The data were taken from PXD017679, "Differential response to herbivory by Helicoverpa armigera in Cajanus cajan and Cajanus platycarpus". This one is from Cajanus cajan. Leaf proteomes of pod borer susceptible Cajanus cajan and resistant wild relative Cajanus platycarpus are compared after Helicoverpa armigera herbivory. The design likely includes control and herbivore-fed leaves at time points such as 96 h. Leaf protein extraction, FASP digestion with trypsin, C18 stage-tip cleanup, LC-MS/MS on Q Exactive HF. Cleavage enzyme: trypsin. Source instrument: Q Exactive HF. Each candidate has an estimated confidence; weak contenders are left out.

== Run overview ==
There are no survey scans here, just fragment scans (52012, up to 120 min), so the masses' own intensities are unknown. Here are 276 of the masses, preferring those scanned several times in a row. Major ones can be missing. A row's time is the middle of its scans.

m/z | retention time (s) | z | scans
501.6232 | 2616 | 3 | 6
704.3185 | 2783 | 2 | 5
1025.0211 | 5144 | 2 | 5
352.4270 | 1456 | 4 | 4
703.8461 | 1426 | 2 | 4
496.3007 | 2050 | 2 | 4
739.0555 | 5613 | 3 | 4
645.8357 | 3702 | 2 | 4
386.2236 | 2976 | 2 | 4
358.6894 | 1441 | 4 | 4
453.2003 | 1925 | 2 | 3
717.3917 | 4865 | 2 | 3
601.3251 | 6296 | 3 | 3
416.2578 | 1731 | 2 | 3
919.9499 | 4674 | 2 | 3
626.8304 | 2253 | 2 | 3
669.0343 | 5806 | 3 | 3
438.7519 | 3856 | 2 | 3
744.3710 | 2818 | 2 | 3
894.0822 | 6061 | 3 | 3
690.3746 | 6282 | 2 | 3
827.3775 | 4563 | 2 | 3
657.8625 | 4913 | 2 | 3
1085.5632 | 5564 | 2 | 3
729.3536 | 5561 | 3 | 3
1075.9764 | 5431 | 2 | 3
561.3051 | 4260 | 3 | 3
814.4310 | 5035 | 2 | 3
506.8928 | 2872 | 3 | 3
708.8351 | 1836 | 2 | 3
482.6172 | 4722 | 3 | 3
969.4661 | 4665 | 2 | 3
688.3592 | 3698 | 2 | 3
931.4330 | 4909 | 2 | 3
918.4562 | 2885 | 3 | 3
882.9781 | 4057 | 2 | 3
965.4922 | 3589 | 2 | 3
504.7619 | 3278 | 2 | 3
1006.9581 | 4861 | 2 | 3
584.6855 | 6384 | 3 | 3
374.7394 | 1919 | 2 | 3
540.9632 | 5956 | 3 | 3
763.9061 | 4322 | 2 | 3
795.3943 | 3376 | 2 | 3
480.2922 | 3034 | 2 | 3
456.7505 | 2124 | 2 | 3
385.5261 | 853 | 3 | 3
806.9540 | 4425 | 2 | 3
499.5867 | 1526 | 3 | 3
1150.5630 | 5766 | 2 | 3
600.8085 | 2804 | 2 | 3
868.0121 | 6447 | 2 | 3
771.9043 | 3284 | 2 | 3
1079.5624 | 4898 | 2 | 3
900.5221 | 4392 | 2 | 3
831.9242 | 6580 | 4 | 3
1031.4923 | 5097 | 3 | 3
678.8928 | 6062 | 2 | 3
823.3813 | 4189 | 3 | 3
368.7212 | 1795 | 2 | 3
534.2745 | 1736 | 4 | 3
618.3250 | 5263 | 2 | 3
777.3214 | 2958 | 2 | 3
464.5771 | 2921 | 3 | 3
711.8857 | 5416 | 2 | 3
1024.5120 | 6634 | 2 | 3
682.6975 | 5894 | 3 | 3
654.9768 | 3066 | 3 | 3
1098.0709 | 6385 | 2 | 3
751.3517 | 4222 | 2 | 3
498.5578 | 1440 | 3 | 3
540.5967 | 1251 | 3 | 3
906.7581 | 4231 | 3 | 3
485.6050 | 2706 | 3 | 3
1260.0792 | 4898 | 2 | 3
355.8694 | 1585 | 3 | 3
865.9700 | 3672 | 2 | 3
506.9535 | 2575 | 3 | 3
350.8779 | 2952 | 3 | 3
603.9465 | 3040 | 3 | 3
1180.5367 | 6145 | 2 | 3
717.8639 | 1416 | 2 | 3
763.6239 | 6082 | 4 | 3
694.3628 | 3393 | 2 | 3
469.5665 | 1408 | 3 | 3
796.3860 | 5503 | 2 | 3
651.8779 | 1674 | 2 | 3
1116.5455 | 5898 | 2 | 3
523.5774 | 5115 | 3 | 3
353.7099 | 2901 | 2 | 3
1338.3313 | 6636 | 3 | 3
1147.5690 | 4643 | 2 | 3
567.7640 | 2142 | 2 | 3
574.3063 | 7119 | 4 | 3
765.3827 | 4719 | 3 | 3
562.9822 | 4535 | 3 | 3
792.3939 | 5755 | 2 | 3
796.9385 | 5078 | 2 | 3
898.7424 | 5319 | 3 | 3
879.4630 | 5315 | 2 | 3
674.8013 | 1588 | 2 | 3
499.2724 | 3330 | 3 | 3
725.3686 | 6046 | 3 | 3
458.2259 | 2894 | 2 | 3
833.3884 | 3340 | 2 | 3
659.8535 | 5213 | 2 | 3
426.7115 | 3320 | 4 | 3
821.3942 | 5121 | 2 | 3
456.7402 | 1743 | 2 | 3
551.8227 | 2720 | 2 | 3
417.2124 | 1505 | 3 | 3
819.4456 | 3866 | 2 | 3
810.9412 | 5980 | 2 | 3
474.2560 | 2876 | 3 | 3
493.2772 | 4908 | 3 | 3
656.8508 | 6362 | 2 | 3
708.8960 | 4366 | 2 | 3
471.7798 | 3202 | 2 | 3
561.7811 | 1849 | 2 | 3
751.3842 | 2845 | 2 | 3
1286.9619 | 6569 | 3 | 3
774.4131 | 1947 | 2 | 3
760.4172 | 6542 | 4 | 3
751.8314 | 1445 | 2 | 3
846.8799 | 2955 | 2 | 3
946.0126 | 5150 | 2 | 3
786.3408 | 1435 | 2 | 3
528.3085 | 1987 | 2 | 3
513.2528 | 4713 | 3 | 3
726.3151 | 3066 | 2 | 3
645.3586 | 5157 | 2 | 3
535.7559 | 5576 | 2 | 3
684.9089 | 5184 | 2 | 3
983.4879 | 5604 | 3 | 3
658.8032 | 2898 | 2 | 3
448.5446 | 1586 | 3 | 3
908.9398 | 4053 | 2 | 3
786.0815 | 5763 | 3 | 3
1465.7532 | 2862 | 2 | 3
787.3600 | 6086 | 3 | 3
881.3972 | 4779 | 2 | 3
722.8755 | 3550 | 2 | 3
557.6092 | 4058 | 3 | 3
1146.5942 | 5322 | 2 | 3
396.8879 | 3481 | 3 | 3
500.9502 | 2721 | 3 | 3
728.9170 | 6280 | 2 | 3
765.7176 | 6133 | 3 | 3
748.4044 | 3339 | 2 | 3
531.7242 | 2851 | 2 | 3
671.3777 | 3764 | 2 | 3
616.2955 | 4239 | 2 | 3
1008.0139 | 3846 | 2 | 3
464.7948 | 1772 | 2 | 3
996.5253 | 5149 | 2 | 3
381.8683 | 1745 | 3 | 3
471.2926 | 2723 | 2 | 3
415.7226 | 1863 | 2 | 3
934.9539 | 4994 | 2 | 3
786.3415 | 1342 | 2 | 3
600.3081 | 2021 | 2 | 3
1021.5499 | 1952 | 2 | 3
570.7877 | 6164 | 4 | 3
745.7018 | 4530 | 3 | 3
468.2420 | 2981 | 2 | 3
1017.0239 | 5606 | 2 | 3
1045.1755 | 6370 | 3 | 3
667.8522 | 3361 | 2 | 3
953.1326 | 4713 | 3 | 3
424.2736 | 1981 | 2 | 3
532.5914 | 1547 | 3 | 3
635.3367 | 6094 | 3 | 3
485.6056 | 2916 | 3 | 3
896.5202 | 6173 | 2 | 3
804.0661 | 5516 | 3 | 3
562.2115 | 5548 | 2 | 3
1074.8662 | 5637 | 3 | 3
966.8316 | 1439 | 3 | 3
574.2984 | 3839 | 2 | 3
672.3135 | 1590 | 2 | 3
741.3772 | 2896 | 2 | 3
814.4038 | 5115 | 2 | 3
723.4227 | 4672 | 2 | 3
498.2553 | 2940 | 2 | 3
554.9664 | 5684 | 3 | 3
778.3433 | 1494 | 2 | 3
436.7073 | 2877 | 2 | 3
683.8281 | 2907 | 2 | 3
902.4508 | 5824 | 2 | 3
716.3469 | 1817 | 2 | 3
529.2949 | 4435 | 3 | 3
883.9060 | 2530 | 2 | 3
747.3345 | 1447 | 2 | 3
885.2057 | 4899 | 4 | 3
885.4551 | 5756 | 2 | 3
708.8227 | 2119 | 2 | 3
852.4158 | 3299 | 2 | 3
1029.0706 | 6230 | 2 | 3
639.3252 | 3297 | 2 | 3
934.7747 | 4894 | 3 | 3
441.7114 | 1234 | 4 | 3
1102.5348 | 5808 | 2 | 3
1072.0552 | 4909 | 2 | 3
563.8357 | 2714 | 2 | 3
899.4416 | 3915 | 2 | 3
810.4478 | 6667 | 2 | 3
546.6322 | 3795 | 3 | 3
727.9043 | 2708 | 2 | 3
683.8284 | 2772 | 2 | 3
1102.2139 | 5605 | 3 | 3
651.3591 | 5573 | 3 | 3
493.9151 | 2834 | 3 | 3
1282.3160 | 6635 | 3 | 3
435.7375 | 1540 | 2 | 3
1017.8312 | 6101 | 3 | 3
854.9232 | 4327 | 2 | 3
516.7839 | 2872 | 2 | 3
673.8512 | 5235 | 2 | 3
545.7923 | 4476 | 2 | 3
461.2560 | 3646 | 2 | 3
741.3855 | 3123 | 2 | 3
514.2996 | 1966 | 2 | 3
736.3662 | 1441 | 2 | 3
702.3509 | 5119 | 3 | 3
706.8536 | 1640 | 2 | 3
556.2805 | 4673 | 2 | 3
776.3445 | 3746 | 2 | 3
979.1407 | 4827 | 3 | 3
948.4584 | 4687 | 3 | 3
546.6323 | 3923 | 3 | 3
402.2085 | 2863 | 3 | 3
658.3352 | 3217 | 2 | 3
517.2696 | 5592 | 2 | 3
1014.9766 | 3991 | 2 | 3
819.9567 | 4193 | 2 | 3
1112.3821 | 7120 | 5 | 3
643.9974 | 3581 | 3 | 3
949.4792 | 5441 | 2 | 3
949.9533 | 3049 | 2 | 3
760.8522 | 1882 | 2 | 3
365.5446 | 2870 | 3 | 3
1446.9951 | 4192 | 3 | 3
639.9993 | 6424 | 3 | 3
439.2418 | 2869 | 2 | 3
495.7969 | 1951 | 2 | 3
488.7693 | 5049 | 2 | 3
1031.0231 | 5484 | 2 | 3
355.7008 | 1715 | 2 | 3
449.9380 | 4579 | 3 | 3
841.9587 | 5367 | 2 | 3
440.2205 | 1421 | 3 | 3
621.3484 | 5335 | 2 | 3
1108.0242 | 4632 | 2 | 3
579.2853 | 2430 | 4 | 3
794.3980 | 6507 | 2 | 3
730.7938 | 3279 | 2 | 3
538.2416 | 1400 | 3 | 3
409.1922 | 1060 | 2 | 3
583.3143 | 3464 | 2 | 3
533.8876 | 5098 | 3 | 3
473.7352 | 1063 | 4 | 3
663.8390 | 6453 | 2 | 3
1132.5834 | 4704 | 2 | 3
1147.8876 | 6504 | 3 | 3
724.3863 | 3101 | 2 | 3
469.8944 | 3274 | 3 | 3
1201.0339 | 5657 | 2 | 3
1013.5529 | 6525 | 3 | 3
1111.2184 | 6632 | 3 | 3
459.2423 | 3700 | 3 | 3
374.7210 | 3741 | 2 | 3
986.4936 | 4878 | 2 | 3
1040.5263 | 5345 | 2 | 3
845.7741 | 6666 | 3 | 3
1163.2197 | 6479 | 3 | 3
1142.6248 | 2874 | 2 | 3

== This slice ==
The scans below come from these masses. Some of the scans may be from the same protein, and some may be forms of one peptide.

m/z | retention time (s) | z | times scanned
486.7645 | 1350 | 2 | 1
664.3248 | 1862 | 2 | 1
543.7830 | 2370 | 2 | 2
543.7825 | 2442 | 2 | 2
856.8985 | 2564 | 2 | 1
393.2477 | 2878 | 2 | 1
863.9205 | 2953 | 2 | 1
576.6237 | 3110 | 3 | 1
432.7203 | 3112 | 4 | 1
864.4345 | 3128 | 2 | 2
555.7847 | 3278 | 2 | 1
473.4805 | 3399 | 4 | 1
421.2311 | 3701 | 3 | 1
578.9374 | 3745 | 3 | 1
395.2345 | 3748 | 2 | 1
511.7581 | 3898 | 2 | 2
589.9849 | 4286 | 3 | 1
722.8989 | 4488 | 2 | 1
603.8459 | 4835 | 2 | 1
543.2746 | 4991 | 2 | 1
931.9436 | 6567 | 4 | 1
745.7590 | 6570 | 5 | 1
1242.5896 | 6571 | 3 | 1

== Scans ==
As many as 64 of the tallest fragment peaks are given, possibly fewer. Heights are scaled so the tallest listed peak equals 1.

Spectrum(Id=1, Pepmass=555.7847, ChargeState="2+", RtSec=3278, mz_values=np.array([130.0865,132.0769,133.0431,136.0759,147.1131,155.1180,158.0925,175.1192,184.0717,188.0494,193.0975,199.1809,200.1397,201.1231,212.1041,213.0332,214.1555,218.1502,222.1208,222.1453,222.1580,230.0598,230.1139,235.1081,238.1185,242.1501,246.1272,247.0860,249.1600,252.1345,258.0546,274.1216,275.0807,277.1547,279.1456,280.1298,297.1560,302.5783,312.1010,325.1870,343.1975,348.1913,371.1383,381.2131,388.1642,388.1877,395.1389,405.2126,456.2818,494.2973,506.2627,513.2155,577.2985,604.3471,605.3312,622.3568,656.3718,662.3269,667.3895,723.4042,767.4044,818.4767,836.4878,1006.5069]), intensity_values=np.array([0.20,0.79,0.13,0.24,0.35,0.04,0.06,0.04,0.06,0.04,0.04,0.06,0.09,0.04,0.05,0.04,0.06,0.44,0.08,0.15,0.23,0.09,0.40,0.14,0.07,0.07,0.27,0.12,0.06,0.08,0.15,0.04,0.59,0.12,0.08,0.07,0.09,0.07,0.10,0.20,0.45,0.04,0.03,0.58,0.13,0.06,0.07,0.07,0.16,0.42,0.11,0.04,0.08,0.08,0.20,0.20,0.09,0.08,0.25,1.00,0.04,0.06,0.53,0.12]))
What each peak is: y1-NH3 at 130.09, immonium C(cam) at 133.04, immonium Y at 136.08, y1 at 147.11, y2-H2O at 200.14, y2-NH3 at 201.12, int TQ-H2O at 212.10, int QL-CO at 214.16, y2 at 218.15, int TQ at 230.11, int YA at 235.11, int QL at 242.15, int C(cam)L-CO at 246.13, a2 at 247.09, int LY-CO at 249.16, b2-NH3 at 258.05, int C(cam)L at 274.12, b2 at 275.08, int LY at 277.15, int LTQ-H2O at 325.19, int LTQ at 343.20, int LYA at 348.19, b3-NH3 at 371.14, y3 at 381.21, b3 at 388.16, int QLY at 405.21, int LTQL at 456.28, y4 at 494.30, int TQLY at 506.26, y5-NH3 at 605.33, y5 at 622.36, y6 at 723.40, y7-H2O at 818.48, y7 at 836.49
What it could be:
1. NC(cam)LTQLYAK, probability 99%
Source protein: phosphoenolpyruvate carboxylase (KK1_014855, A0A151SX88)

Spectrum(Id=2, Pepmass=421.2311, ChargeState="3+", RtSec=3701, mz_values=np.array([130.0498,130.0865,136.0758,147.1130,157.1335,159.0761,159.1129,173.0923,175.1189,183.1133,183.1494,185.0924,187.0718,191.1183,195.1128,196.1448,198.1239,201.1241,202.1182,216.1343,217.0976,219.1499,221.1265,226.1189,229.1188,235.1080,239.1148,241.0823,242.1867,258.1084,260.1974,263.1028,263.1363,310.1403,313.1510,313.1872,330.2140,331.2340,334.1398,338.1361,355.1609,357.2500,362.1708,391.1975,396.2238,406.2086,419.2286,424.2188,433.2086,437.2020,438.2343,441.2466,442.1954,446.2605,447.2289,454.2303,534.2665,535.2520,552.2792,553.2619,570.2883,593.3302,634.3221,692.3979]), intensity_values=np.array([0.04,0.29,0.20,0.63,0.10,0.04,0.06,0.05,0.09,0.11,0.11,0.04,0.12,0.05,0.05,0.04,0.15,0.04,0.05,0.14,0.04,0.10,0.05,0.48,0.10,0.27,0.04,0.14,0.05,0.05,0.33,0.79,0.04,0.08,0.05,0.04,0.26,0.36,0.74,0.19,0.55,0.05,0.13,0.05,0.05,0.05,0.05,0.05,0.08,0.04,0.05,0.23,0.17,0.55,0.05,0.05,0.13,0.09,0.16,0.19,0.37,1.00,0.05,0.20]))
What each peak is: y1-NH3 at 130.09, y1 at 147.11, int DA-CO at 159.08, int SP at 185.09, int DA at 187.07, b2-H2O at 198.12, int EV-CO at 201.12, b2 at 216.13, b4++ at 221.13, int PQ at 226.12, int EV at 229.12, int FD-CO at 235.11, y2-H2O at 242.19, int QE at 258.11, y2 at 260.20, int FD at 263.10, int SPQ at 313.15, b3 at 313.19, y3 at 331.23, int FDA at 334.14, int PQE at 355.16, int VFD at 362.17, b4-NH3 at 424.22, int VFDA at 433.21, b4 at 441.25, int SPQE at 442.20, y4 at 446.26, int PQEV at 454.23, b5-H2O at 552.28, b5-NH3 at 553.26, b5 at 570.29, y5 at 593.33, y6 at 692.40
What it could be:
1. KSPQEVFDALK, probability 99%
Source protein: phosphoenolpyruvate carboxylase (KK1_014855, A0A151SX88)

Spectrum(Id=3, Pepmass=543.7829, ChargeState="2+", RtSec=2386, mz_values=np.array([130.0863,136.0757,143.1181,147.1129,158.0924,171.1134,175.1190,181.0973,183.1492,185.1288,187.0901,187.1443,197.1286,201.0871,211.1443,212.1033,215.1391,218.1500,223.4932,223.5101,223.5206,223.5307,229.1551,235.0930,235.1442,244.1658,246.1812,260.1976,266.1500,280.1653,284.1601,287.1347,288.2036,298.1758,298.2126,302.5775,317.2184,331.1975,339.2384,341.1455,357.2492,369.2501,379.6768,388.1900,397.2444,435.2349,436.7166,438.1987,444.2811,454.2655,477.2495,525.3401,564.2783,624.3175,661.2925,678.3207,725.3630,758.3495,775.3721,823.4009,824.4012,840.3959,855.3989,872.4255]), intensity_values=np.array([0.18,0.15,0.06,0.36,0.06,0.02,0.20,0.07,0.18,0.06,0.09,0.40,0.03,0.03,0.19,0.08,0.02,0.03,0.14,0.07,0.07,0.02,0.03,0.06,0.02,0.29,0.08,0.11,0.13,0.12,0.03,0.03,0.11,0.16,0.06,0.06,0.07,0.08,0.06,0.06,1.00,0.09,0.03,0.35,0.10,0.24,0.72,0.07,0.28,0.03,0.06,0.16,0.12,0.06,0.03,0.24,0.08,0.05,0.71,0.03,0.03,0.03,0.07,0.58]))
What each peak is: immonium Y at 136.08, y1-NH3 at 158.09, y1 at 175.12, int IP-CO at 183.15, a2 at 187.14, b2-H2O at 197.13, int IP at 211.14, int PN at 212.10, b2 at 215.14, int PNE at 341.15, y6-NH3++ at 379.68, y6++ at 388.19, y3 at 435.23, y7++ at 436.72, int PPNE at 438.20, y4 at 564.28, y5-NH3 at 661.29, y5 at 678.32, y6-NH3 at 758.35, y6 at 775.37, y7-NH3 at 855.40, y7 at 872.43
What it could be:
1. TIPPNEPYR, probability 99%
Source protein: phosphoenolpyruvate carboxylase (KK1_014855, A0A151SX88)

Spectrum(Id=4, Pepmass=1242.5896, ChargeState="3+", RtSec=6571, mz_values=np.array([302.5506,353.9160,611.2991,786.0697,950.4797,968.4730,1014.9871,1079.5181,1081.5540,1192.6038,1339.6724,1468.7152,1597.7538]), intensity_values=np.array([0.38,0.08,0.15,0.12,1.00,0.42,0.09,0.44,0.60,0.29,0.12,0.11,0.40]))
What each peak is: y4 at 611.30, y7 at 950.48, b9 at 968.47, b18++ at 1014.99, y8 at 1079.52, b10 at 1081.55, y9 at 1192.60, y10 at 1339.67, y11 at 1468.72, y12 at 1597.75
What it could be:
1. HLLAHGHSDIPEEETFTNVEEFLEPLELC(cam)YR picked at isotope +1, probability 85%
2. HLLAHGHSDIPEEETFTN(deam)VEEFLEPLELC(cam)YR, probability 5%
A deamidated peptide is hard to tell from a heavier isotope of the unmodified one.
Source protein: phosphoenolpyruvate carboxylase (KK1_014855, A0A151SX88)

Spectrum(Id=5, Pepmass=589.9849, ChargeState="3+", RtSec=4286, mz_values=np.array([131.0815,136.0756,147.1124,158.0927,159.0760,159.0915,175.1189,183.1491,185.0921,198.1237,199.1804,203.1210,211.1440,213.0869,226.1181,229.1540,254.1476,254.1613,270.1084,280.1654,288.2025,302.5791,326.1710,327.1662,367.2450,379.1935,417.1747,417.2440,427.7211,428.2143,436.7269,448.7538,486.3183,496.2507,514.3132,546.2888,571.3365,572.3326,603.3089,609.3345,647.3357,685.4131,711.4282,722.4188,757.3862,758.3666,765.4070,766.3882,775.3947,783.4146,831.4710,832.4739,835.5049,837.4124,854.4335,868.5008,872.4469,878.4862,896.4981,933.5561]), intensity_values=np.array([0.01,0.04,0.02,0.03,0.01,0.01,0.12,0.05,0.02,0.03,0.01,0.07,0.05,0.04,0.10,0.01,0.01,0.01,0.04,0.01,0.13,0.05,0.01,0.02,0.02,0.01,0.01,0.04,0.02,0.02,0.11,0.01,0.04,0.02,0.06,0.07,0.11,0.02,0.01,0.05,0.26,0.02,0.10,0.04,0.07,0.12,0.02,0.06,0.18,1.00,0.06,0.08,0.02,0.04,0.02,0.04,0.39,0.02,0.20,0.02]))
What each peak is: y1-NH3 at 158.09, y1 at 175.12, int PL-CO at 183.15, int PD-CO at 185.09, int PQ-CO at 198.12, int PL at 211.14, int PD at 213.09, int PQ at 226.12, b2 at 254.16, int GPD at 270.11, y2 at 288.20, int PDL at 326.17, int PQT at 327.17, b3 at 367.25, y6-H2O++ at 379.19, int FGPD at 417.17, y3 at 417.24, y7-H2O++ at 427.72, y7-NH3++ at 428.21, y7++ at 436.73, b8++ at 448.75, a4 at 486.32, b4 at 514.31, y4 at 546.29, b5 at 571.34, y5 at 647.34, y6-H2O at 757.39, y6-NH3 at 758.37, b7-H2O at 765.41, b7-NH3 at 766.39, y6 at 775.39, b7 at 783.41, y7-H2O at 854.43, a8 at 868.50, y7 at 872.45, b8-H2O at 878.49, b8 at 896.50
What it could be:
1. RPLFGPDLPQTEEIR, probability 99%
Source protein: phosphoenolpyruvate carboxylase (KK1_014855, A0A151SX88)

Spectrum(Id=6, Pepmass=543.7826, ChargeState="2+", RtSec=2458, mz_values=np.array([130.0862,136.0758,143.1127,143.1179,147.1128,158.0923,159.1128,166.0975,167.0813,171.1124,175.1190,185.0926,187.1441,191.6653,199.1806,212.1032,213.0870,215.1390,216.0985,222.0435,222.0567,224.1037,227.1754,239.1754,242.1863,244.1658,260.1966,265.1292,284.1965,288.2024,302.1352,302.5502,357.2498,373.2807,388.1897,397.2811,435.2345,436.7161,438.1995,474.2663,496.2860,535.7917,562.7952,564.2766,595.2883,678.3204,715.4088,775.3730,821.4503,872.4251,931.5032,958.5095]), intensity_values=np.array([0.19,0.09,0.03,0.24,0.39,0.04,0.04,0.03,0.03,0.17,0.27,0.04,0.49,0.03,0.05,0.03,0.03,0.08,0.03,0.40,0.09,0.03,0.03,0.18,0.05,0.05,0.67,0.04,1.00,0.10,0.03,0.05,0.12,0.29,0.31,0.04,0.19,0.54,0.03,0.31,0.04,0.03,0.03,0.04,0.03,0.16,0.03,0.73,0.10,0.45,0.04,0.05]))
The same precursor as scan 3. The peaks in common include scan 3's y1, y3, y4, y5, y6, y6++, y7 and y7++.
What each peak is: immonium Y at 136.08, y1-NH3 at 158.09, y1 at 175.12, a2 at 187.14, int PN at 212.10, b2 at 215.14, a3 at 284.20, y6++ at 388.19, y3 at 435.23, y7++ at 436.72, int PPNE at 438.20, y4 at 564.28, y5 at 678.32, y6 at 775.37, y7 at 872.43
What it could be:
1. TIPPNEPYR, probability 99%
Source protein: phosphoenolpyruvate carboxylase (KK1_014855, A0A151SX88)

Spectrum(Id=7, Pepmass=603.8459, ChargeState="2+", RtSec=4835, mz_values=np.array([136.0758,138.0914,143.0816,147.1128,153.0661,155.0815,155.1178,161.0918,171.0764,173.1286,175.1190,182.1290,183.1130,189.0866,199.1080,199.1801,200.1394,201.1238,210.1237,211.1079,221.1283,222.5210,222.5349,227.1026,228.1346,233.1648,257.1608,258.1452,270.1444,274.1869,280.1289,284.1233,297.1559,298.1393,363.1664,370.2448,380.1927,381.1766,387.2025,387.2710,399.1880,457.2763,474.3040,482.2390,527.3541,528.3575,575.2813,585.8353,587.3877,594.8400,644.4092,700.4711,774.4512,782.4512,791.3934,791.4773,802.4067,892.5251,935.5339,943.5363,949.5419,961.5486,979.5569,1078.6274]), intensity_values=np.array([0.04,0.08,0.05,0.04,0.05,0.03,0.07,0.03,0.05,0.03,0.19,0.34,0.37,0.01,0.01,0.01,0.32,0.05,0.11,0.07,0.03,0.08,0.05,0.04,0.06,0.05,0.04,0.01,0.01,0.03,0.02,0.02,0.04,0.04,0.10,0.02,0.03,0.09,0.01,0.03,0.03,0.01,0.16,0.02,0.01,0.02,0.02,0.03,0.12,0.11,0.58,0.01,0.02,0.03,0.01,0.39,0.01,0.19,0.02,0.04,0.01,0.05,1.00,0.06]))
What each peak is: int ST-CO at 161.09, int ST-H2O at 171.08, int LS-CO at 173.13, y1 at 175.12, int LS-H2O at 183.11, int ST at 189.09, a2 at 200.14, int LS at 201.12, b2-H2O at 210.12, b2-NH3 at 211.11, b2 at 228.13, y2-NH3 at 257.16, int GLS at 258.15, y2 at 274.19, b3-H2O at 297.16, b3-NH3 at 298.14, y3-NH3 at 370.24, y3 at 387.27, b4-NH3 at 399.19, y4-NH3 at 457.28, y4 at 474.30, y5 at 587.39, p-H2O++ at 594.84, y6 at 644.41, y7-NH3 at 774.45, y7 at 791.48, b8-H2O at 802.41, y8 at 892.53, y9-H2O at 961.55, y9 at 979.56, y10 at 1078.63
What it could be:
1. QVSTFGLSIVR, probability 50%
2. QVSTFGLSLVR, probability 50%
I/L variants: identical fragment masses.
Source protein: phosphoenolpyruvate carboxylase (KK1_014855, A0A151SX88)

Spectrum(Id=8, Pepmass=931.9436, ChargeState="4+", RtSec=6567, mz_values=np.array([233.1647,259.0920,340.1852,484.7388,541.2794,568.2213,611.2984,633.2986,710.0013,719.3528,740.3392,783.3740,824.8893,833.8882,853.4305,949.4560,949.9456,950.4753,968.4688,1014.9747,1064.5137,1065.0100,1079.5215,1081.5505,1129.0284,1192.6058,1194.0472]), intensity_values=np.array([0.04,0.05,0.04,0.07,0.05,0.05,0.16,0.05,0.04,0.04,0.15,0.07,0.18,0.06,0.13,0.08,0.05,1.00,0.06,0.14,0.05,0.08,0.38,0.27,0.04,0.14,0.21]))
What each peak is: int EE at 259.09, int IPE at 340.19, b9++ at 484.74, b10++ at 541.28, y4 at 611.30, b19+++ at 710.00, y5 at 740.34, b14++ at 783.37, b15-H2O++ at 824.89, b15++ at 833.89, b8 at 853.43, y7 at 950.48, b9 at 968.47, b18++ at 1014.97, b19++ at 1064.51, b19++ 13C at 1065.01, y8 at 1079.52, b10 at 1081.55, b20++ at 1129.03, y9 at 1192.61
What it could be:
1. HLLAHGHSDIPEEETFTNVEEFLEPLELC(cam)YR, probability 90%
Source protein: phosphoenolpyruvate carboxylase (KK1_014855, A0A151SX88)

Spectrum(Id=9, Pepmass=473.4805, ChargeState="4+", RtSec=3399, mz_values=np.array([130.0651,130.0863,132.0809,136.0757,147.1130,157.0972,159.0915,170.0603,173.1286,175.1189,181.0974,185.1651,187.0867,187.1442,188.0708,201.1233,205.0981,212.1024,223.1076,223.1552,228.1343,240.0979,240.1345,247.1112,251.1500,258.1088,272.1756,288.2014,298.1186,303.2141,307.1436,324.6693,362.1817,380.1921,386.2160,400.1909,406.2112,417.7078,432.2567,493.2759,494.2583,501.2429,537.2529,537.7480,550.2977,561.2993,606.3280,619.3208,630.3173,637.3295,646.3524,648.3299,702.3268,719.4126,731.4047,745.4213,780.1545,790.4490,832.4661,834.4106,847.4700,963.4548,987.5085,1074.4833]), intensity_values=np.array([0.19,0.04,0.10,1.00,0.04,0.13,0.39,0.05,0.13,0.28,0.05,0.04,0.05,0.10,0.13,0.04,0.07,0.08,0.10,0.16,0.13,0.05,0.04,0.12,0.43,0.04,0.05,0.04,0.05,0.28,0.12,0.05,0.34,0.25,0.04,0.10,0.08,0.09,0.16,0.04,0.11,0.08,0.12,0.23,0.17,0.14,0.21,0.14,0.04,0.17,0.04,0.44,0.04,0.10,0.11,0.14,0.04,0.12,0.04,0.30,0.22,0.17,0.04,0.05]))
What each peak is: immonium Y at 136.08, immonium W at 159.09, y1 at 175.12, a2 at 223.16, int QE-H2O at 240.10, b2 at 251.15, int QE at 258.11, y2 at 303.21, y5++ at 324.67, b3-H2O at 362.18, b3 at 380.19, y6++ at 417.71, y3 at 432.26, b4 at 493.28, y8-H2O++ at 537.25, y8-NH3++ at 537.75, b5 at 550.30, y4 at 561.30, b6-H2O at 619.32, y5-H2O at 630.32, b6 at 637.33, y5 at 648.33, y6 at 834.41, y7 at 963.45, y8-NH3 at 1074.48
What it could be:
1. HLEIGSYQEWSEEKR, probability 99%
Source protein: phosphoenolpyruvate carboxylase (KK1_014855, A0A151SX88)
Another precursor seems to contribute: VGALSIVC(cam)K/2 at m/z 473.77, with y1 at 147.11, b2 at 157.10, b3 at 228.13, y2 at 307.14, y3 at 406.21, y5 at 606.33, y6 at 719.41, y7 at 790.45, y8 at 847.47

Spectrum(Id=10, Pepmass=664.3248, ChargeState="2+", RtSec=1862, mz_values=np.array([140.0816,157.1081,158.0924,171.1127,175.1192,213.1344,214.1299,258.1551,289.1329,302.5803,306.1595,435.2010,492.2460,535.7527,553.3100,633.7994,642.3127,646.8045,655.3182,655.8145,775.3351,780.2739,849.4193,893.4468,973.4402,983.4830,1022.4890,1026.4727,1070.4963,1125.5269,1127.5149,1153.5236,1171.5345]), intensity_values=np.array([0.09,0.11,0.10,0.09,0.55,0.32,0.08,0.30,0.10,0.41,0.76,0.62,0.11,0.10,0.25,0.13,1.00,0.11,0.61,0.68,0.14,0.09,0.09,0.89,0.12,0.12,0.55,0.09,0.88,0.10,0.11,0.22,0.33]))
What each peak is: y1-H2O at 157.11, y1-NH3 at 158.09, y1 at 175.12, b2 at 258.16, y2-NH3 at 289.13, y2 at 306.16, y3 at 435.20, y9++ at 535.75, b5 at 553.31, p-H2O++ at 655.32, p-NH3++ at 655.81, y6 at 775.34, b8 at 893.45, y8 at 973.44, b9 at 1022.49, y9 at 1070.50, b10 at 1153.52, y10 at 1171.53
What it could be:
1. RTPPTPQDEMR, probability 99%
Source protein: phosphoenolpyruvate carboxylase (KK1_014855, A0A151SX88)

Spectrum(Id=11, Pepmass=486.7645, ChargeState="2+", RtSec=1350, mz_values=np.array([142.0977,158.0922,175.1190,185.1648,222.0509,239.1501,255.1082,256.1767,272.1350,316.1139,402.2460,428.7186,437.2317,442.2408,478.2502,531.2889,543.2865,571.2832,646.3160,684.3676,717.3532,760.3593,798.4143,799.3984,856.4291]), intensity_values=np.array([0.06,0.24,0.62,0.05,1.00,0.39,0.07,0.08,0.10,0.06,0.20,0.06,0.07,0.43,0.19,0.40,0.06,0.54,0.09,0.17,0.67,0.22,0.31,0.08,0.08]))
What each peak is: y1-NH3 at 158.09, y1 at 175.12, b2-NH3 at 239.15, b2 at 256.18, y2-NH3 at 272.14, int ADE at 316.11, y3 at 402.25, y7-NH3++ at 428.72, y7++ at 437.23, b4 at 442.24, p-NH3++ at 478.25, y4 at 531.29, a5 at 543.29, b5 at 571.28, y5 at 646.32, b6 at 684.37, y6 at 717.35, b7 at 798.41, y7-NH3 at 856.43
What it could be:
1. VRADELNR, probability 99%
Source protein: phosphoenolpyruvate carboxylase (KK1_014855, A0A151SX88)

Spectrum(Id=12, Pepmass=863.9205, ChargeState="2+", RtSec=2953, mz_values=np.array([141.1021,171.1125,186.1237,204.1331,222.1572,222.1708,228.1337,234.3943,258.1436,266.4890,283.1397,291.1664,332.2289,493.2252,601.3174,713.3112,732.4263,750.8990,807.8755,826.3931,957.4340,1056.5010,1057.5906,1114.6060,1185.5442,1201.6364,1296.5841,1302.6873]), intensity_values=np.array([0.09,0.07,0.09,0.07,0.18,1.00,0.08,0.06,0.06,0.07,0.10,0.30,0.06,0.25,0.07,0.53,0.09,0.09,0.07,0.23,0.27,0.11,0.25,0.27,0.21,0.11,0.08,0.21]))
What each peak is: int IG at 171.11, y2-H2O at 186.12, y2 at 204.13, a3 at 258.14, y3 at 291.17, y5 at 493.23, y7 at 713.31, y8 at 826.39, y9 at 957.43, y10 at 1056.50, y11 at 1185.54, y12-NH3 at 1296.58
What it could be:
1. IN(deam)GKQEVMIGYSDSGK, probability 50%
2. INGKQ(deam)EVMIGYSDSGK, probability 35%
Source protein: phosphoenolpyruvate carboxylase (KK1_014855, A0A151SX88)

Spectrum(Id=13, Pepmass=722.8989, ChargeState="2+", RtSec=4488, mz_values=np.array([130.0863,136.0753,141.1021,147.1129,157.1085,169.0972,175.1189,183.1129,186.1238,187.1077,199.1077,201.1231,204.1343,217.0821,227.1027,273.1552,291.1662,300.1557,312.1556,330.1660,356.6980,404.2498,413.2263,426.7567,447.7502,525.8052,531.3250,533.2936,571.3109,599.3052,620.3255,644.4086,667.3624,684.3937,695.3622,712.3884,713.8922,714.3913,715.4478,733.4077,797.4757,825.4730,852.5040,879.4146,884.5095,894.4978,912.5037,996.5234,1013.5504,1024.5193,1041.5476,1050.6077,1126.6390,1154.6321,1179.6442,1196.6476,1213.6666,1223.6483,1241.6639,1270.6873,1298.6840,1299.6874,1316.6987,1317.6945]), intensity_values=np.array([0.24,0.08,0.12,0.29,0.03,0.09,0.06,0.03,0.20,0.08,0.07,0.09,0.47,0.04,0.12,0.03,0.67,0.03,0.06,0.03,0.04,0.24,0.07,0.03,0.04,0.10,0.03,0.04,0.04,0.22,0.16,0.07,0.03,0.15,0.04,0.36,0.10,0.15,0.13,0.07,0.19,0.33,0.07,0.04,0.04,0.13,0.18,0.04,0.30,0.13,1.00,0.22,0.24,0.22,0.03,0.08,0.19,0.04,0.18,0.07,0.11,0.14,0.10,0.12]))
What each peak is: y1-NH3 at 130.09, y1 at 147.11, int LS-H2O at 183.11, y2-H2O at 186.12, y2-NH3 at 187.11, int LS at 201.12, y2 at 204.13, int SE at 217.08, y3-H2O at 273.16, y3 at 291.17, int LSE-H2O at 312.16, int LSE at 330.17, y4 at 404.25, b3 at 413.23, b7-H2O++ at 447.75, y5 at 533.29, a4 at 571.31, b4 at 599.31, y6 at 620.33, a5 at 684.39, b5-NH3 at 695.36, b5 at 712.39, p-H2O++ at 713.89, p-NH3++ at 714.39, y7 at 733.41, a6 at 797.48, b6 at 825.47, a7 at 884.51, b7-H2O at 894.50, b7 at 912.50, a8 at 1013.55, b8-NH3 at 1024.52, b8 at 1041.55, a9 at 1126.64, b9 at 1154.63, a10 at 1213.67, b10-H2O at 1223.65, b10 at 1241.66, y11-H2O at 1270.69, b11 at 1298.68, b11 13C at 1299.69
What it could be:
1. RQQWLLSELSGK, probability 99%
Source protein: phosphoenolpyruvate carboxylase (KK1_014855, A0A151SX88)

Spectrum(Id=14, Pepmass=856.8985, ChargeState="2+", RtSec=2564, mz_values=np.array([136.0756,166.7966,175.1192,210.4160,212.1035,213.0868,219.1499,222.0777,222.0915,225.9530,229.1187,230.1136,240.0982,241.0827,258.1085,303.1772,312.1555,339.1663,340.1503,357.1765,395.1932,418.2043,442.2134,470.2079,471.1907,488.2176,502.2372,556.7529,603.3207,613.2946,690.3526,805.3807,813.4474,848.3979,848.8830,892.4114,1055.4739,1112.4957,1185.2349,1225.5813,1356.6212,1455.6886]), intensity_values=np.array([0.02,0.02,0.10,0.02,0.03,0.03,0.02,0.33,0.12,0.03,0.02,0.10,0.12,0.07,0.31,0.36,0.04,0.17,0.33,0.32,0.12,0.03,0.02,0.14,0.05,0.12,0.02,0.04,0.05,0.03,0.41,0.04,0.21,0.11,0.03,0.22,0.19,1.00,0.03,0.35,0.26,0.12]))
What each peak is: immonium Y at 136.08, y1 at 175.12, int EV at 229.12, a2 at 230.11, b2-H2O at 240.10, b2-NH3 at 241.08, b2 at 258.11, y3 at 303.18, b3-H2O at 339.17, b3-NH3 at 340.15, b3 at 357.18, y4 at 418.20, b4-H2O at 470.21, b4-NH3 at 471.19, b4 at 488.22, y11++ at 556.75, y6 at 603.32, y12++ at 613.29, y7 at 690.35, y8 at 805.38, y9 at 892.41, y10 at 1055.47, y11 at 1112.50, y12 at 1225.58, y13 at 1356.62, y14 at 1455.69
What it could be:
1. QEVMIGYSDSGKDAGR, probability 99%
Source protein: phosphoenolpyruvate carboxylase (KK1_014855, A0A151SX88)

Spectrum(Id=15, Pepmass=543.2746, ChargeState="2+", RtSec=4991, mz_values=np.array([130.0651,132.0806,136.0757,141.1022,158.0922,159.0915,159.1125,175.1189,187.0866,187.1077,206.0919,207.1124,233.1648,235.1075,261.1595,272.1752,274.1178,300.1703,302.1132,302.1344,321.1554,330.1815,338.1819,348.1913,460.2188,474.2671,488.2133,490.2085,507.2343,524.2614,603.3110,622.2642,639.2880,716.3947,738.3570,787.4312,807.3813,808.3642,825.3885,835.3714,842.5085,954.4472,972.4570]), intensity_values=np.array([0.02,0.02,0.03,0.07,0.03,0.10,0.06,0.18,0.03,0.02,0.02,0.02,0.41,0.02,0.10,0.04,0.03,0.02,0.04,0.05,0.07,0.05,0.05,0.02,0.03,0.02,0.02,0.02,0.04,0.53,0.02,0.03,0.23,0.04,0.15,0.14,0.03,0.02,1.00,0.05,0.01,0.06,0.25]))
What each peak is: immonium Y at 136.08, y1-NH3 at 158.09, immonium W at 159.09, int SV-CO at 159.11, y1 at 175.12, int SV at 187.11, int FS-CO at 207.11, a2 at 233.16, int FS at 235.11, b2 at 261.16, int DW-CO at 274.12, int DW at 302.11, int SVD at 302.13, y2-NH3 at 321.16, b3-H2O at 330.18, y2 at 338.18, b3 at 348.19, int SVDW at 488.21, y3-NH3 at 507.23, y3 at 524.26, y4-NH3 at 622.26, y4 at 639.29, y5 at 738.36, y6-H2O at 807.38, y6-NH3 at 808.36, y6 at 825.39, y7-H2O at 954.45, y7 at 972.46
What it could be:
1. LFSVDWYR, probability 99%
Source protein: phosphoenolpyruvate carboxylase (KK1_014855, A0A151SX88)
Another precursor seems to contribute: LWALEIGER/2 at m/z 543.80, with b2 at 300.17, y4 at 474.27, y5 at 603.31, y6 at 716.39, y7 at 787.43

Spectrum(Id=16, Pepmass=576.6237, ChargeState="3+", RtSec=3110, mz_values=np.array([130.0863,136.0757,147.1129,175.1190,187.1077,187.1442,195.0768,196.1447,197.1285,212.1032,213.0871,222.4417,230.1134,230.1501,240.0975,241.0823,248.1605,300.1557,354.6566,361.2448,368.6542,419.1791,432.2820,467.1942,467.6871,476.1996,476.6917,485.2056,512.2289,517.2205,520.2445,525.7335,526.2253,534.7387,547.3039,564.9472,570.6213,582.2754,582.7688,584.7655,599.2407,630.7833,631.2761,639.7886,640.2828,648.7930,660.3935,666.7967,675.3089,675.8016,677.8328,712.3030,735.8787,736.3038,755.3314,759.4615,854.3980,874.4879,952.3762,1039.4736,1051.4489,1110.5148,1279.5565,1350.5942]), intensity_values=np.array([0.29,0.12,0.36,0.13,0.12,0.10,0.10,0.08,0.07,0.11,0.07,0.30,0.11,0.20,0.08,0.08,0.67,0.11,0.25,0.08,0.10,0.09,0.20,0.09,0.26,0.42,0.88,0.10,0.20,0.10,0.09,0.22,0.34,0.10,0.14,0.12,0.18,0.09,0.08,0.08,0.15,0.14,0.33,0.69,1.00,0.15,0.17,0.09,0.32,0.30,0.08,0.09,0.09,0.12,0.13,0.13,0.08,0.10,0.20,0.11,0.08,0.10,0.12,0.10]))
What each peak is: y1-NH3 at 130.09, y1 at 147.11, a2 at 230.11, y2-H2O at 230.15, b2-H2O at 240.10, b2-NH3 at 241.08, y2 at 248.16, int LDA at 300.16, y3 at 361.24, b6-NH3++ at 368.65, b7-NH3++ at 419.18, y4 at 432.28, b8-H2O++ at 476.20, b8-NH3++ at 476.69, b8++ at 485.21, b9-H2O++ at 525.73, b9-NH3++ at 526.23, b9++ at 534.74, y5 at 547.30, p-H2O+++ at 570.62, b10-H2O++ at 582.28, b10-NH3++ at 582.77, b5-NH3 at 599.24, b11-H2O++ at 639.79, b11-NH3++ at 640.28, b11++ at 648.79, y6 at 660.39, b12-H2O++ at 675.31, b12-NH3++ at 675.80, y13++ at 735.88, b6-NH3 at 736.30, y7 at 759.46, y8 at 874.49, b8-NH3 at 952.38, b9-NH3 at 1051.45, b11-NH3 at 1279.56, b12-NH3 at 1350.59
What it could be:
1. QESDRHTDVLDAITK, probability 99%
Source protein: phosphoenolpyruvate carboxylase (KK1_014855, A0A151SX88)

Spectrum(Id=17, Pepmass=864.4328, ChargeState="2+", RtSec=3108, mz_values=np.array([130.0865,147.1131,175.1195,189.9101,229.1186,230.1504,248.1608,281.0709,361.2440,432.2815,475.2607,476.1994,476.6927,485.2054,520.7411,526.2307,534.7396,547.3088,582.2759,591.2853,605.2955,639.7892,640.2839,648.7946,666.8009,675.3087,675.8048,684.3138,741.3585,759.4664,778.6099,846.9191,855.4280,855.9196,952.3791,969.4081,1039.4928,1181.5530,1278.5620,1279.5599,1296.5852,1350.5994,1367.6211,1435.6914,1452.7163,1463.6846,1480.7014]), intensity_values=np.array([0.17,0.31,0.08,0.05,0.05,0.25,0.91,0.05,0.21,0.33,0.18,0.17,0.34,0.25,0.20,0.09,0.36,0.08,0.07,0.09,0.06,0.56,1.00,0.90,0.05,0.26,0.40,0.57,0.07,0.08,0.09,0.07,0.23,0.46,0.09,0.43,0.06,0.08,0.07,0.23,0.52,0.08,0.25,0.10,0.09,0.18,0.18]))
The same neutral mass as scan 16, in a different charge state and at about the same time. The peaks in common include scan 16's b9++, b11++, y1, y2, y3, y4, y5 and y7.
What each peak is: y1-NH3 at 130.09, y1 at 147.11, int LD at 229.12, y2-H2O at 230.15, y2 at 248.16, y3 at 361.24, y4 at 432.28, b8-H2O++ at 476.20, b8-NH3++ at 476.69, b8++ at 485.21, b9-NH3++ at 526.23, b9++ at 534.74, y5 at 547.31, b10-H2O++ at 582.28, b10++ at 591.29, b11-H2O++ at 639.79, b11-NH3++ at 640.28, b11++ at 648.79, b12-H2O++ at 675.31, b12-NH3++ at 675.80, b12++ at 684.31, y7 at 759.47, p-H2O++ at 855.43, p-NH3++ at 855.92, b8-NH3 at 952.38, b8 at 969.41, b10 at 1181.55, b11-H2O at 1278.56, b11-NH3 at 1279.56, b11 at 1296.59, b12-NH3 at 1350.60, b12 at 1367.62, a13 at 1452.72, b13-NH3 at 1463.68, b13 at 1480.70
What it could be:
1. QESDRHTDVLDAITK, probability 99%
Source protein: phosphoenolpyruvate carboxylase (KK1_014855, A0A151SX88)

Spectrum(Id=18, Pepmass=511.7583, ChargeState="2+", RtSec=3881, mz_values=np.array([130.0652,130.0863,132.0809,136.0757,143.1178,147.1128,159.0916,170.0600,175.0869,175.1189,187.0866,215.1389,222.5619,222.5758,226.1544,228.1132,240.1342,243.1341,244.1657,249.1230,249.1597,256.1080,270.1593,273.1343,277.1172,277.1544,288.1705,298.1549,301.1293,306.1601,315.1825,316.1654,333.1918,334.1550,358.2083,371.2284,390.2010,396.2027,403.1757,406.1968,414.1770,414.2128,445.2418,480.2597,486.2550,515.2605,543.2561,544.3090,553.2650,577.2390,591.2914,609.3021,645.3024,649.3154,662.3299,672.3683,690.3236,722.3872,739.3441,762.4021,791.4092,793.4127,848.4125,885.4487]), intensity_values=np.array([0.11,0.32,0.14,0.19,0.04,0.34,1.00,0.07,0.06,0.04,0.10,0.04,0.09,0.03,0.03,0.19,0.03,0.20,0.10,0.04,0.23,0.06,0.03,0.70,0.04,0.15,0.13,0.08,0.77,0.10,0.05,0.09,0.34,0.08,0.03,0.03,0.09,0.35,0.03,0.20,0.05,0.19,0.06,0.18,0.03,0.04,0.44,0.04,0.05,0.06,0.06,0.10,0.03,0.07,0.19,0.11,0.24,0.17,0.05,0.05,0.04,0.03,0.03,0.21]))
What each peak is: y1-NH3 at 130.09, immonium Y at 136.08, y1 at 147.11, immonium W at 159.09, int IE-CO at 215.14, int IE at 243.13, int EF-CO at 249.12, int YI-CO at 249.16, a2 at 273.13, int EF at 277.12, int YI at 277.15, b2 at 301.13, int FW-CO at 306.16, y2-H2O at 315.18, y2-NH3 at 316.17, y2 at 333.19, int FW at 334.16, int IEF at 390.20, b3-H2O at 396.20, int YIE at 406.20, b3 at 414.21, y3 at 480.26, a4 at 515.26, b4 at 543.26, int YIEF at 553.27, y4-H2O at 591.29, y4 at 609.30, a5 at 662.33, b5 at 690.32, y5 at 722.39, y6 at 885.45
What it could be:
1. HYIEFWK, probability 99%
Source protein: phosphoenolpyruvate carboxylase (KK1_014855, A0A151SX88)

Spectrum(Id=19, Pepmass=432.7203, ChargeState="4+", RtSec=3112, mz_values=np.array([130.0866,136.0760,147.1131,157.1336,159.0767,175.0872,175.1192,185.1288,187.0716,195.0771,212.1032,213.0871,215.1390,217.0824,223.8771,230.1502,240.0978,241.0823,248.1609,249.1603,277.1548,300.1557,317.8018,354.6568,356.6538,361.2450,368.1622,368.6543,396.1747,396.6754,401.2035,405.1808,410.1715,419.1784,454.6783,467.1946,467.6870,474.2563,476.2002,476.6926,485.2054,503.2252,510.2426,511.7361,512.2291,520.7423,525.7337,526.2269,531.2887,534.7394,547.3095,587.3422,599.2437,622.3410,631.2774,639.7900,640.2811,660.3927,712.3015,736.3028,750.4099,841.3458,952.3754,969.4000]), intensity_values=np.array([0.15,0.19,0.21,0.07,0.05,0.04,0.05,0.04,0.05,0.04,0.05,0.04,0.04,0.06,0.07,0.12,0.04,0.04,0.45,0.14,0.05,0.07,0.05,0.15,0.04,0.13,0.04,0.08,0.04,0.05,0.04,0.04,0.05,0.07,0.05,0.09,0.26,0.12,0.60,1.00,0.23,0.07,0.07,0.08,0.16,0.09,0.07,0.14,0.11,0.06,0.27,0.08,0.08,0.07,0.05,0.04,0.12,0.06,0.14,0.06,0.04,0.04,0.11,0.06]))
Same neutral mass as scan 17, in a different charge state and at about the same time. Shared peaks include that scan's b8, b8++, b9++, y1, y2, y3 and y5.
What each peak is: y1-NH3 at 130.09, y1 at 147.11, int AI-CO at 157.13, int DA-CO at 159.08, int AI at 185.13, int DA at 187.07, int IT at 215.14, int ES at 217.08, y2-H2O at 230.15, b2-H2O at 240.10, b2-NH3 at 241.08, y2 at 248.16, int LDA at 300.16, y3 at 361.25, b6-H2O++ at 368.16, b6-NH3++ at 368.65, int DAIT at 401.20, b7-NH3++ at 419.18, b8-H2O++ at 476.20, b8-NH3++ at 476.69, b8++ at 485.21, int DRHT at 510.24, b9-H2O++ at 525.73, b9-NH3++ at 526.23, b9++ at 534.74, y5 at 547.31, b5-NH3 at 599.24, b11-H2O++ at 639.79, b11-NH3++ at 640.28, y6 at 660.39, b6-NH3 at 736.30, b8-NH3 at 952.38, b8 at 969.40
What it could be:
1. QESDRHTDVLDAITK, probability 90%
Source protein: phosphoenolpyruvate carboxylase (KK1_014855, A0A151SX88)

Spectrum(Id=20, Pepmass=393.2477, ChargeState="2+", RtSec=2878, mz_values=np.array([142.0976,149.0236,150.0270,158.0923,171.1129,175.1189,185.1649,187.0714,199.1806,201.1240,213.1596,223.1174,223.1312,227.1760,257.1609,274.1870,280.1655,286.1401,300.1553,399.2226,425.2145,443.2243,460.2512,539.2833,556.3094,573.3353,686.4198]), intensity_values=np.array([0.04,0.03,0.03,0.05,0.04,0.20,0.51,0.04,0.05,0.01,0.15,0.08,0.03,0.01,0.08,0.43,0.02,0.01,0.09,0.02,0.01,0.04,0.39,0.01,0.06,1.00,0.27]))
What each peak is: y1-NH3 at 158.09, int LG at 171.11, y1 at 175.12, a2 at 185.16, int GE at 187.07, int LL-CO at 199.18, b2 at 213.16, int LL at 227.18, y2-NH3 at 257.16, y2 at 274.19, int GEV at 286.14, int LGE at 300.16, int LGEV at 399.22, y4-NH3 at 443.22, y4 at 460.25, y5-NH3 at 556.31, y5 at 573.34, y6 at 686.42
What it could be:
1. VLLGEVR, probability 98%
Source protein: phosphoenolpyruvate carboxylase (KK1_014855, A0A151SX88)

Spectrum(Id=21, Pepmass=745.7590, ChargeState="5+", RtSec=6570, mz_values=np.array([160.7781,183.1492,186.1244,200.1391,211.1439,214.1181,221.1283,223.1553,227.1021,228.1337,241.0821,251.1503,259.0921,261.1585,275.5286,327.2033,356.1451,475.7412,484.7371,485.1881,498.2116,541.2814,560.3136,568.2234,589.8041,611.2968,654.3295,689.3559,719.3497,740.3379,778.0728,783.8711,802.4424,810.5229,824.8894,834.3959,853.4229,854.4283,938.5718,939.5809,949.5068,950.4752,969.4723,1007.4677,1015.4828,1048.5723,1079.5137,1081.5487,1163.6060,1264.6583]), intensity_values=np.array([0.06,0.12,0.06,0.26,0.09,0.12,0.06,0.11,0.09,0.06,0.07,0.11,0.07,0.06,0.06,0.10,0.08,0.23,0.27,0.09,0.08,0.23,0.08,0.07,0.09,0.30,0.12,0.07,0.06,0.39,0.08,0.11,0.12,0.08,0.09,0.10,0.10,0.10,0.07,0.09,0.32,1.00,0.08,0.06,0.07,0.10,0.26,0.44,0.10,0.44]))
The same neutral mass as scan 8, in a different charge state and at about the same time. Shared peaks include that scan's b9++, b10, b10++, y4, y5, y7 and y8.
What each peak is: int IP-CO at 183.15, int NV-CO at 186.12, int IP at 211.14, int NV at 214.12, a2 at 223.16, int PE at 227.10, int EE-H2O at 241.08, b2 at 251.15, int EE at 259.09, int FL at 261.16, int PEE at 356.15, y7++ at 475.74, b9++ at 484.74, int PEEE at 485.19, y3 at 498.21, b10++ at 541.28, b11++ at 589.80, y4 at 611.30, b12++ at 654.33, y5 at 740.34, b15-H2O++ at 824.89, y6 at 853.42, y6 13C at 854.43, y7 at 950.48, y8 at 1079.51, b10 at 1081.55
What it could be:
1. HLLAHGHSDIPEEETFTNVEEFLEPLELC(cam)YR, probability 90%
Source protein: phosphoenolpyruvate carboxylase (KK1_014855, A0A151SX88)

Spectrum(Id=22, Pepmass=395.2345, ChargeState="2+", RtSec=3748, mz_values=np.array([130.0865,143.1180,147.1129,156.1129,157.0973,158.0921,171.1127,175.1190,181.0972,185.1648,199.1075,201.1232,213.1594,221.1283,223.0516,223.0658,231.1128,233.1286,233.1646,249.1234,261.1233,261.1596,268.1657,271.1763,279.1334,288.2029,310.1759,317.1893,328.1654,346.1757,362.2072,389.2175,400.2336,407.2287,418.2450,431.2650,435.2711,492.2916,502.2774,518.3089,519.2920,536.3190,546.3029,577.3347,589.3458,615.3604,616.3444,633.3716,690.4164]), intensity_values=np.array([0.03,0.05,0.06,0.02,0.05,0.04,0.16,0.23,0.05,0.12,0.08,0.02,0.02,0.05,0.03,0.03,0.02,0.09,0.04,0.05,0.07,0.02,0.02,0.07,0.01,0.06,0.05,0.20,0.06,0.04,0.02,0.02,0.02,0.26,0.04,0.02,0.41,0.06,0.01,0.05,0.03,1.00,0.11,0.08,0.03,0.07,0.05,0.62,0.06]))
What each peak is: b2 at 157.10, y1-NH3 at 158.09, int PT-CO at 171.11, y1 at 175.12, int PT-H2O at 181.10, int PT at 199.11, int TF-CO at 221.13, int TF-H2O at 231.11, int FL-CO at 233.16, int TF at 249.12, int FL at 261.16, y2-NH3 at 271.18, y2 at 288.20, y5++ at 317.19, int PTF-H2O at 328.17, int PTF at 346.18, int TFL at 362.21, y3-NH3 at 418.25, y3 at 435.27, y4-H2O at 518.31, y4-NH3 at 519.29, y4 at 536.32, y5-NH3 at 616.34, y5 at 633.37
What it could be:
1. GVPTFLR, probability 99%
Source protein: phosphoenolpyruvate carboxylase (KK1_014855, A0A151SX88)

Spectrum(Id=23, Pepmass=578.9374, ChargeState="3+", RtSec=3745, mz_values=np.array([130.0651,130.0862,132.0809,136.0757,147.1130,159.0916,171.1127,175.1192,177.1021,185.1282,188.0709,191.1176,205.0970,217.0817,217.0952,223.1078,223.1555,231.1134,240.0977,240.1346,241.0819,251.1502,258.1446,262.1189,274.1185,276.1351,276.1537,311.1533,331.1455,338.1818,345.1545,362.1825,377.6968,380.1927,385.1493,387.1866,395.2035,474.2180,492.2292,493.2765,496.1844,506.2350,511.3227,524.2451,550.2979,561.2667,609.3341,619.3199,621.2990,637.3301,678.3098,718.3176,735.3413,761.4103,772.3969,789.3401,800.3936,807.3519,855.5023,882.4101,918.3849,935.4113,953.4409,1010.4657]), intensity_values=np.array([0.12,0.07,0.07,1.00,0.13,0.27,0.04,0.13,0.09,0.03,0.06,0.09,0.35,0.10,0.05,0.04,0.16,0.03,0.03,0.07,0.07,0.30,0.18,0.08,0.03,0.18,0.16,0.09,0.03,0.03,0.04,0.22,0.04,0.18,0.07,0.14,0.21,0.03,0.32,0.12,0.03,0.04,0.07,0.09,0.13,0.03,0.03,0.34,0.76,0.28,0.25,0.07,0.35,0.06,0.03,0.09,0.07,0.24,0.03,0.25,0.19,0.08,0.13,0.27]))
Against scan 9, the neutral mass is about 156.10 Da lighter. Recurring here: scan 9's b2, b3, b4, b5 and b6. Shifted by that mass: that scan's y2 to 147.11 (y1 here), y3 to 276.15 (y2 here), y5 to 492.23 (y4 here), y6 to 678.31 (y5 here), y7 to 807.35 (y6 here).
What each peak is: y1-NH3 at 130.09, immonium Y at 136.08, y1 at 147.11, immonium W at 159.09, int IG at 171.11, int SE at 217.08, a2 at 223.16, b2 at 251.15, y2-H2O at 258.14, int WS at 274.12, y2 at 276.15, y5-NH3++ at 331.15, b3-H2O at 362.18, b3 at 380.19, y3-H2O at 387.19, y4-H2O at 474.22, y4 at 492.23, b4 at 493.28, b5 at 550.30, a6 at 609.33, b6-H2O at 619.32, b6 at 637.33, y5 at 678.31, a7 at 772.40, y6-H2O at 789.34, b7 at 800.39, y6 at 807.35, y7-NH3 at 918.38, y7 at 935.41
What it could be:
1. HLEIGSYQEWSEEK, probability 99%
Source protein: phosphoenolpyruvate carboxylase (KK1_014855, A0A151SX88)

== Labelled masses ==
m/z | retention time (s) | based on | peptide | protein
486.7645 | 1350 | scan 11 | VRADELNR | phosphoenolpyruvate carboxylase (A0A151SX88)
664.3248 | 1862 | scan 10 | RTPPTPQDEMR | phosphoenolpyruvate carboxylase (A0A151SX88)
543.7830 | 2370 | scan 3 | TIPPNEPYR | phosphoenolpyruvate carboxylase (A0A151SX88)
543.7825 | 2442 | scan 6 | TIPPNEPYR | phosphoenolpyruvate carboxylase (A0A151SX88)
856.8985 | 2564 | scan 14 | QEVMIGYSDSGKDAGR | phosphoenolpyruvate carboxylase (A0A151SX88)
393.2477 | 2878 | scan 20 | VLLGEVR | phosphoenolpyruvate carboxylase (A0A151SX88)
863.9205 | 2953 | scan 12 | IN(deam)GKQEVMIGYSDSGK (uncertain) | phosphoenolpyruvate carboxylase (A0A151SX88)
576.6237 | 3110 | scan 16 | QESDRHTDVLDAITK | phosphoenolpyruvate carboxylase (A0A151SX88)
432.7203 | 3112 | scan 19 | QESDRHTDVLDAITK | phosphoenolpyruvate carboxylase (A0A151SX88)
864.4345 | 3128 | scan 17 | QESDRHTDVLDAITK | phosphoenolpyruvate carboxylase (A0A151SX88)
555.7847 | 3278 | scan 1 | NC(cam)LTQLYAK | phosphoenolpyruvate carboxylase (A0A151SX88)
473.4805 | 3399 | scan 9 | HLEIGSYQEWSEEKR | phosphoenolpyruvate carboxylase (A0A151SX88)
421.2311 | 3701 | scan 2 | KSPQEVFDALK | phosphoenolpyruvate carboxylase (A0A151SX88)
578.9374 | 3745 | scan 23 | HLEIGSYQEWSEEK | phosphoenolpyruvate carboxylase (A0A151SX88)
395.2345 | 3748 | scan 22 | GVPTFLR | phosphoenolpyruvate carboxylase (A0A151SX88)
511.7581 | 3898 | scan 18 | HYIEFWK | phosphoenolpyruvate carboxylase (A0A151SX88)
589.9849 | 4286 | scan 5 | RPLFGPDLPQTEEIR | phosphoenolpyruvate carboxylase (A0A151SX88)
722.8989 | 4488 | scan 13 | RQQWLLSELSGK | phosphoenolpyruvate carboxylase (A0A151SX88)
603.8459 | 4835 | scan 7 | QVSTFGLSIVR (I or L uncertain) | phosphoenolpyruvate carboxylase (A0A151SX88)
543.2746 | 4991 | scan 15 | LFSVDWYR | phosphoenolpyruvate carboxylase (A0A151SX88)
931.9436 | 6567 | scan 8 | HLLAHGHSDIPEEETFTNVEEFLEPLELC(cam)YR | phosphoenolpyruvate carboxylase (A0A151SX88)
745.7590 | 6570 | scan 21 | HLLAHGHSDIPEEETFTNVEEFLEPLELC(cam)YR | phosphoenolpyruvate carboxylase (A0A151SX88)
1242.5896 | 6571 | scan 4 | HLLAHGHSDIPEEETFTNVEEFLEPLELC(cam)YR picked at isotope +1 | phosphoenolpyruvate carboxylase (A0A151SX88)

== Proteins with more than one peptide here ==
- Scans 1, 2, 3, 4, 5, 6, 7, 8, 9, 10, 11, 12, 13, 14, 15, 16, 17, 18, 19, 20, 21, 22 and 23: 18 peptides of phosphoenolpyruvate carboxylase (KK1_014855, A0A151SX88). These scans cover residues 151-161, 190-198, 227-237, 250-256, 336-343, 353-375, 387-417, 438-448, 453-508, 577-584 and 587-606 of its 967 residues.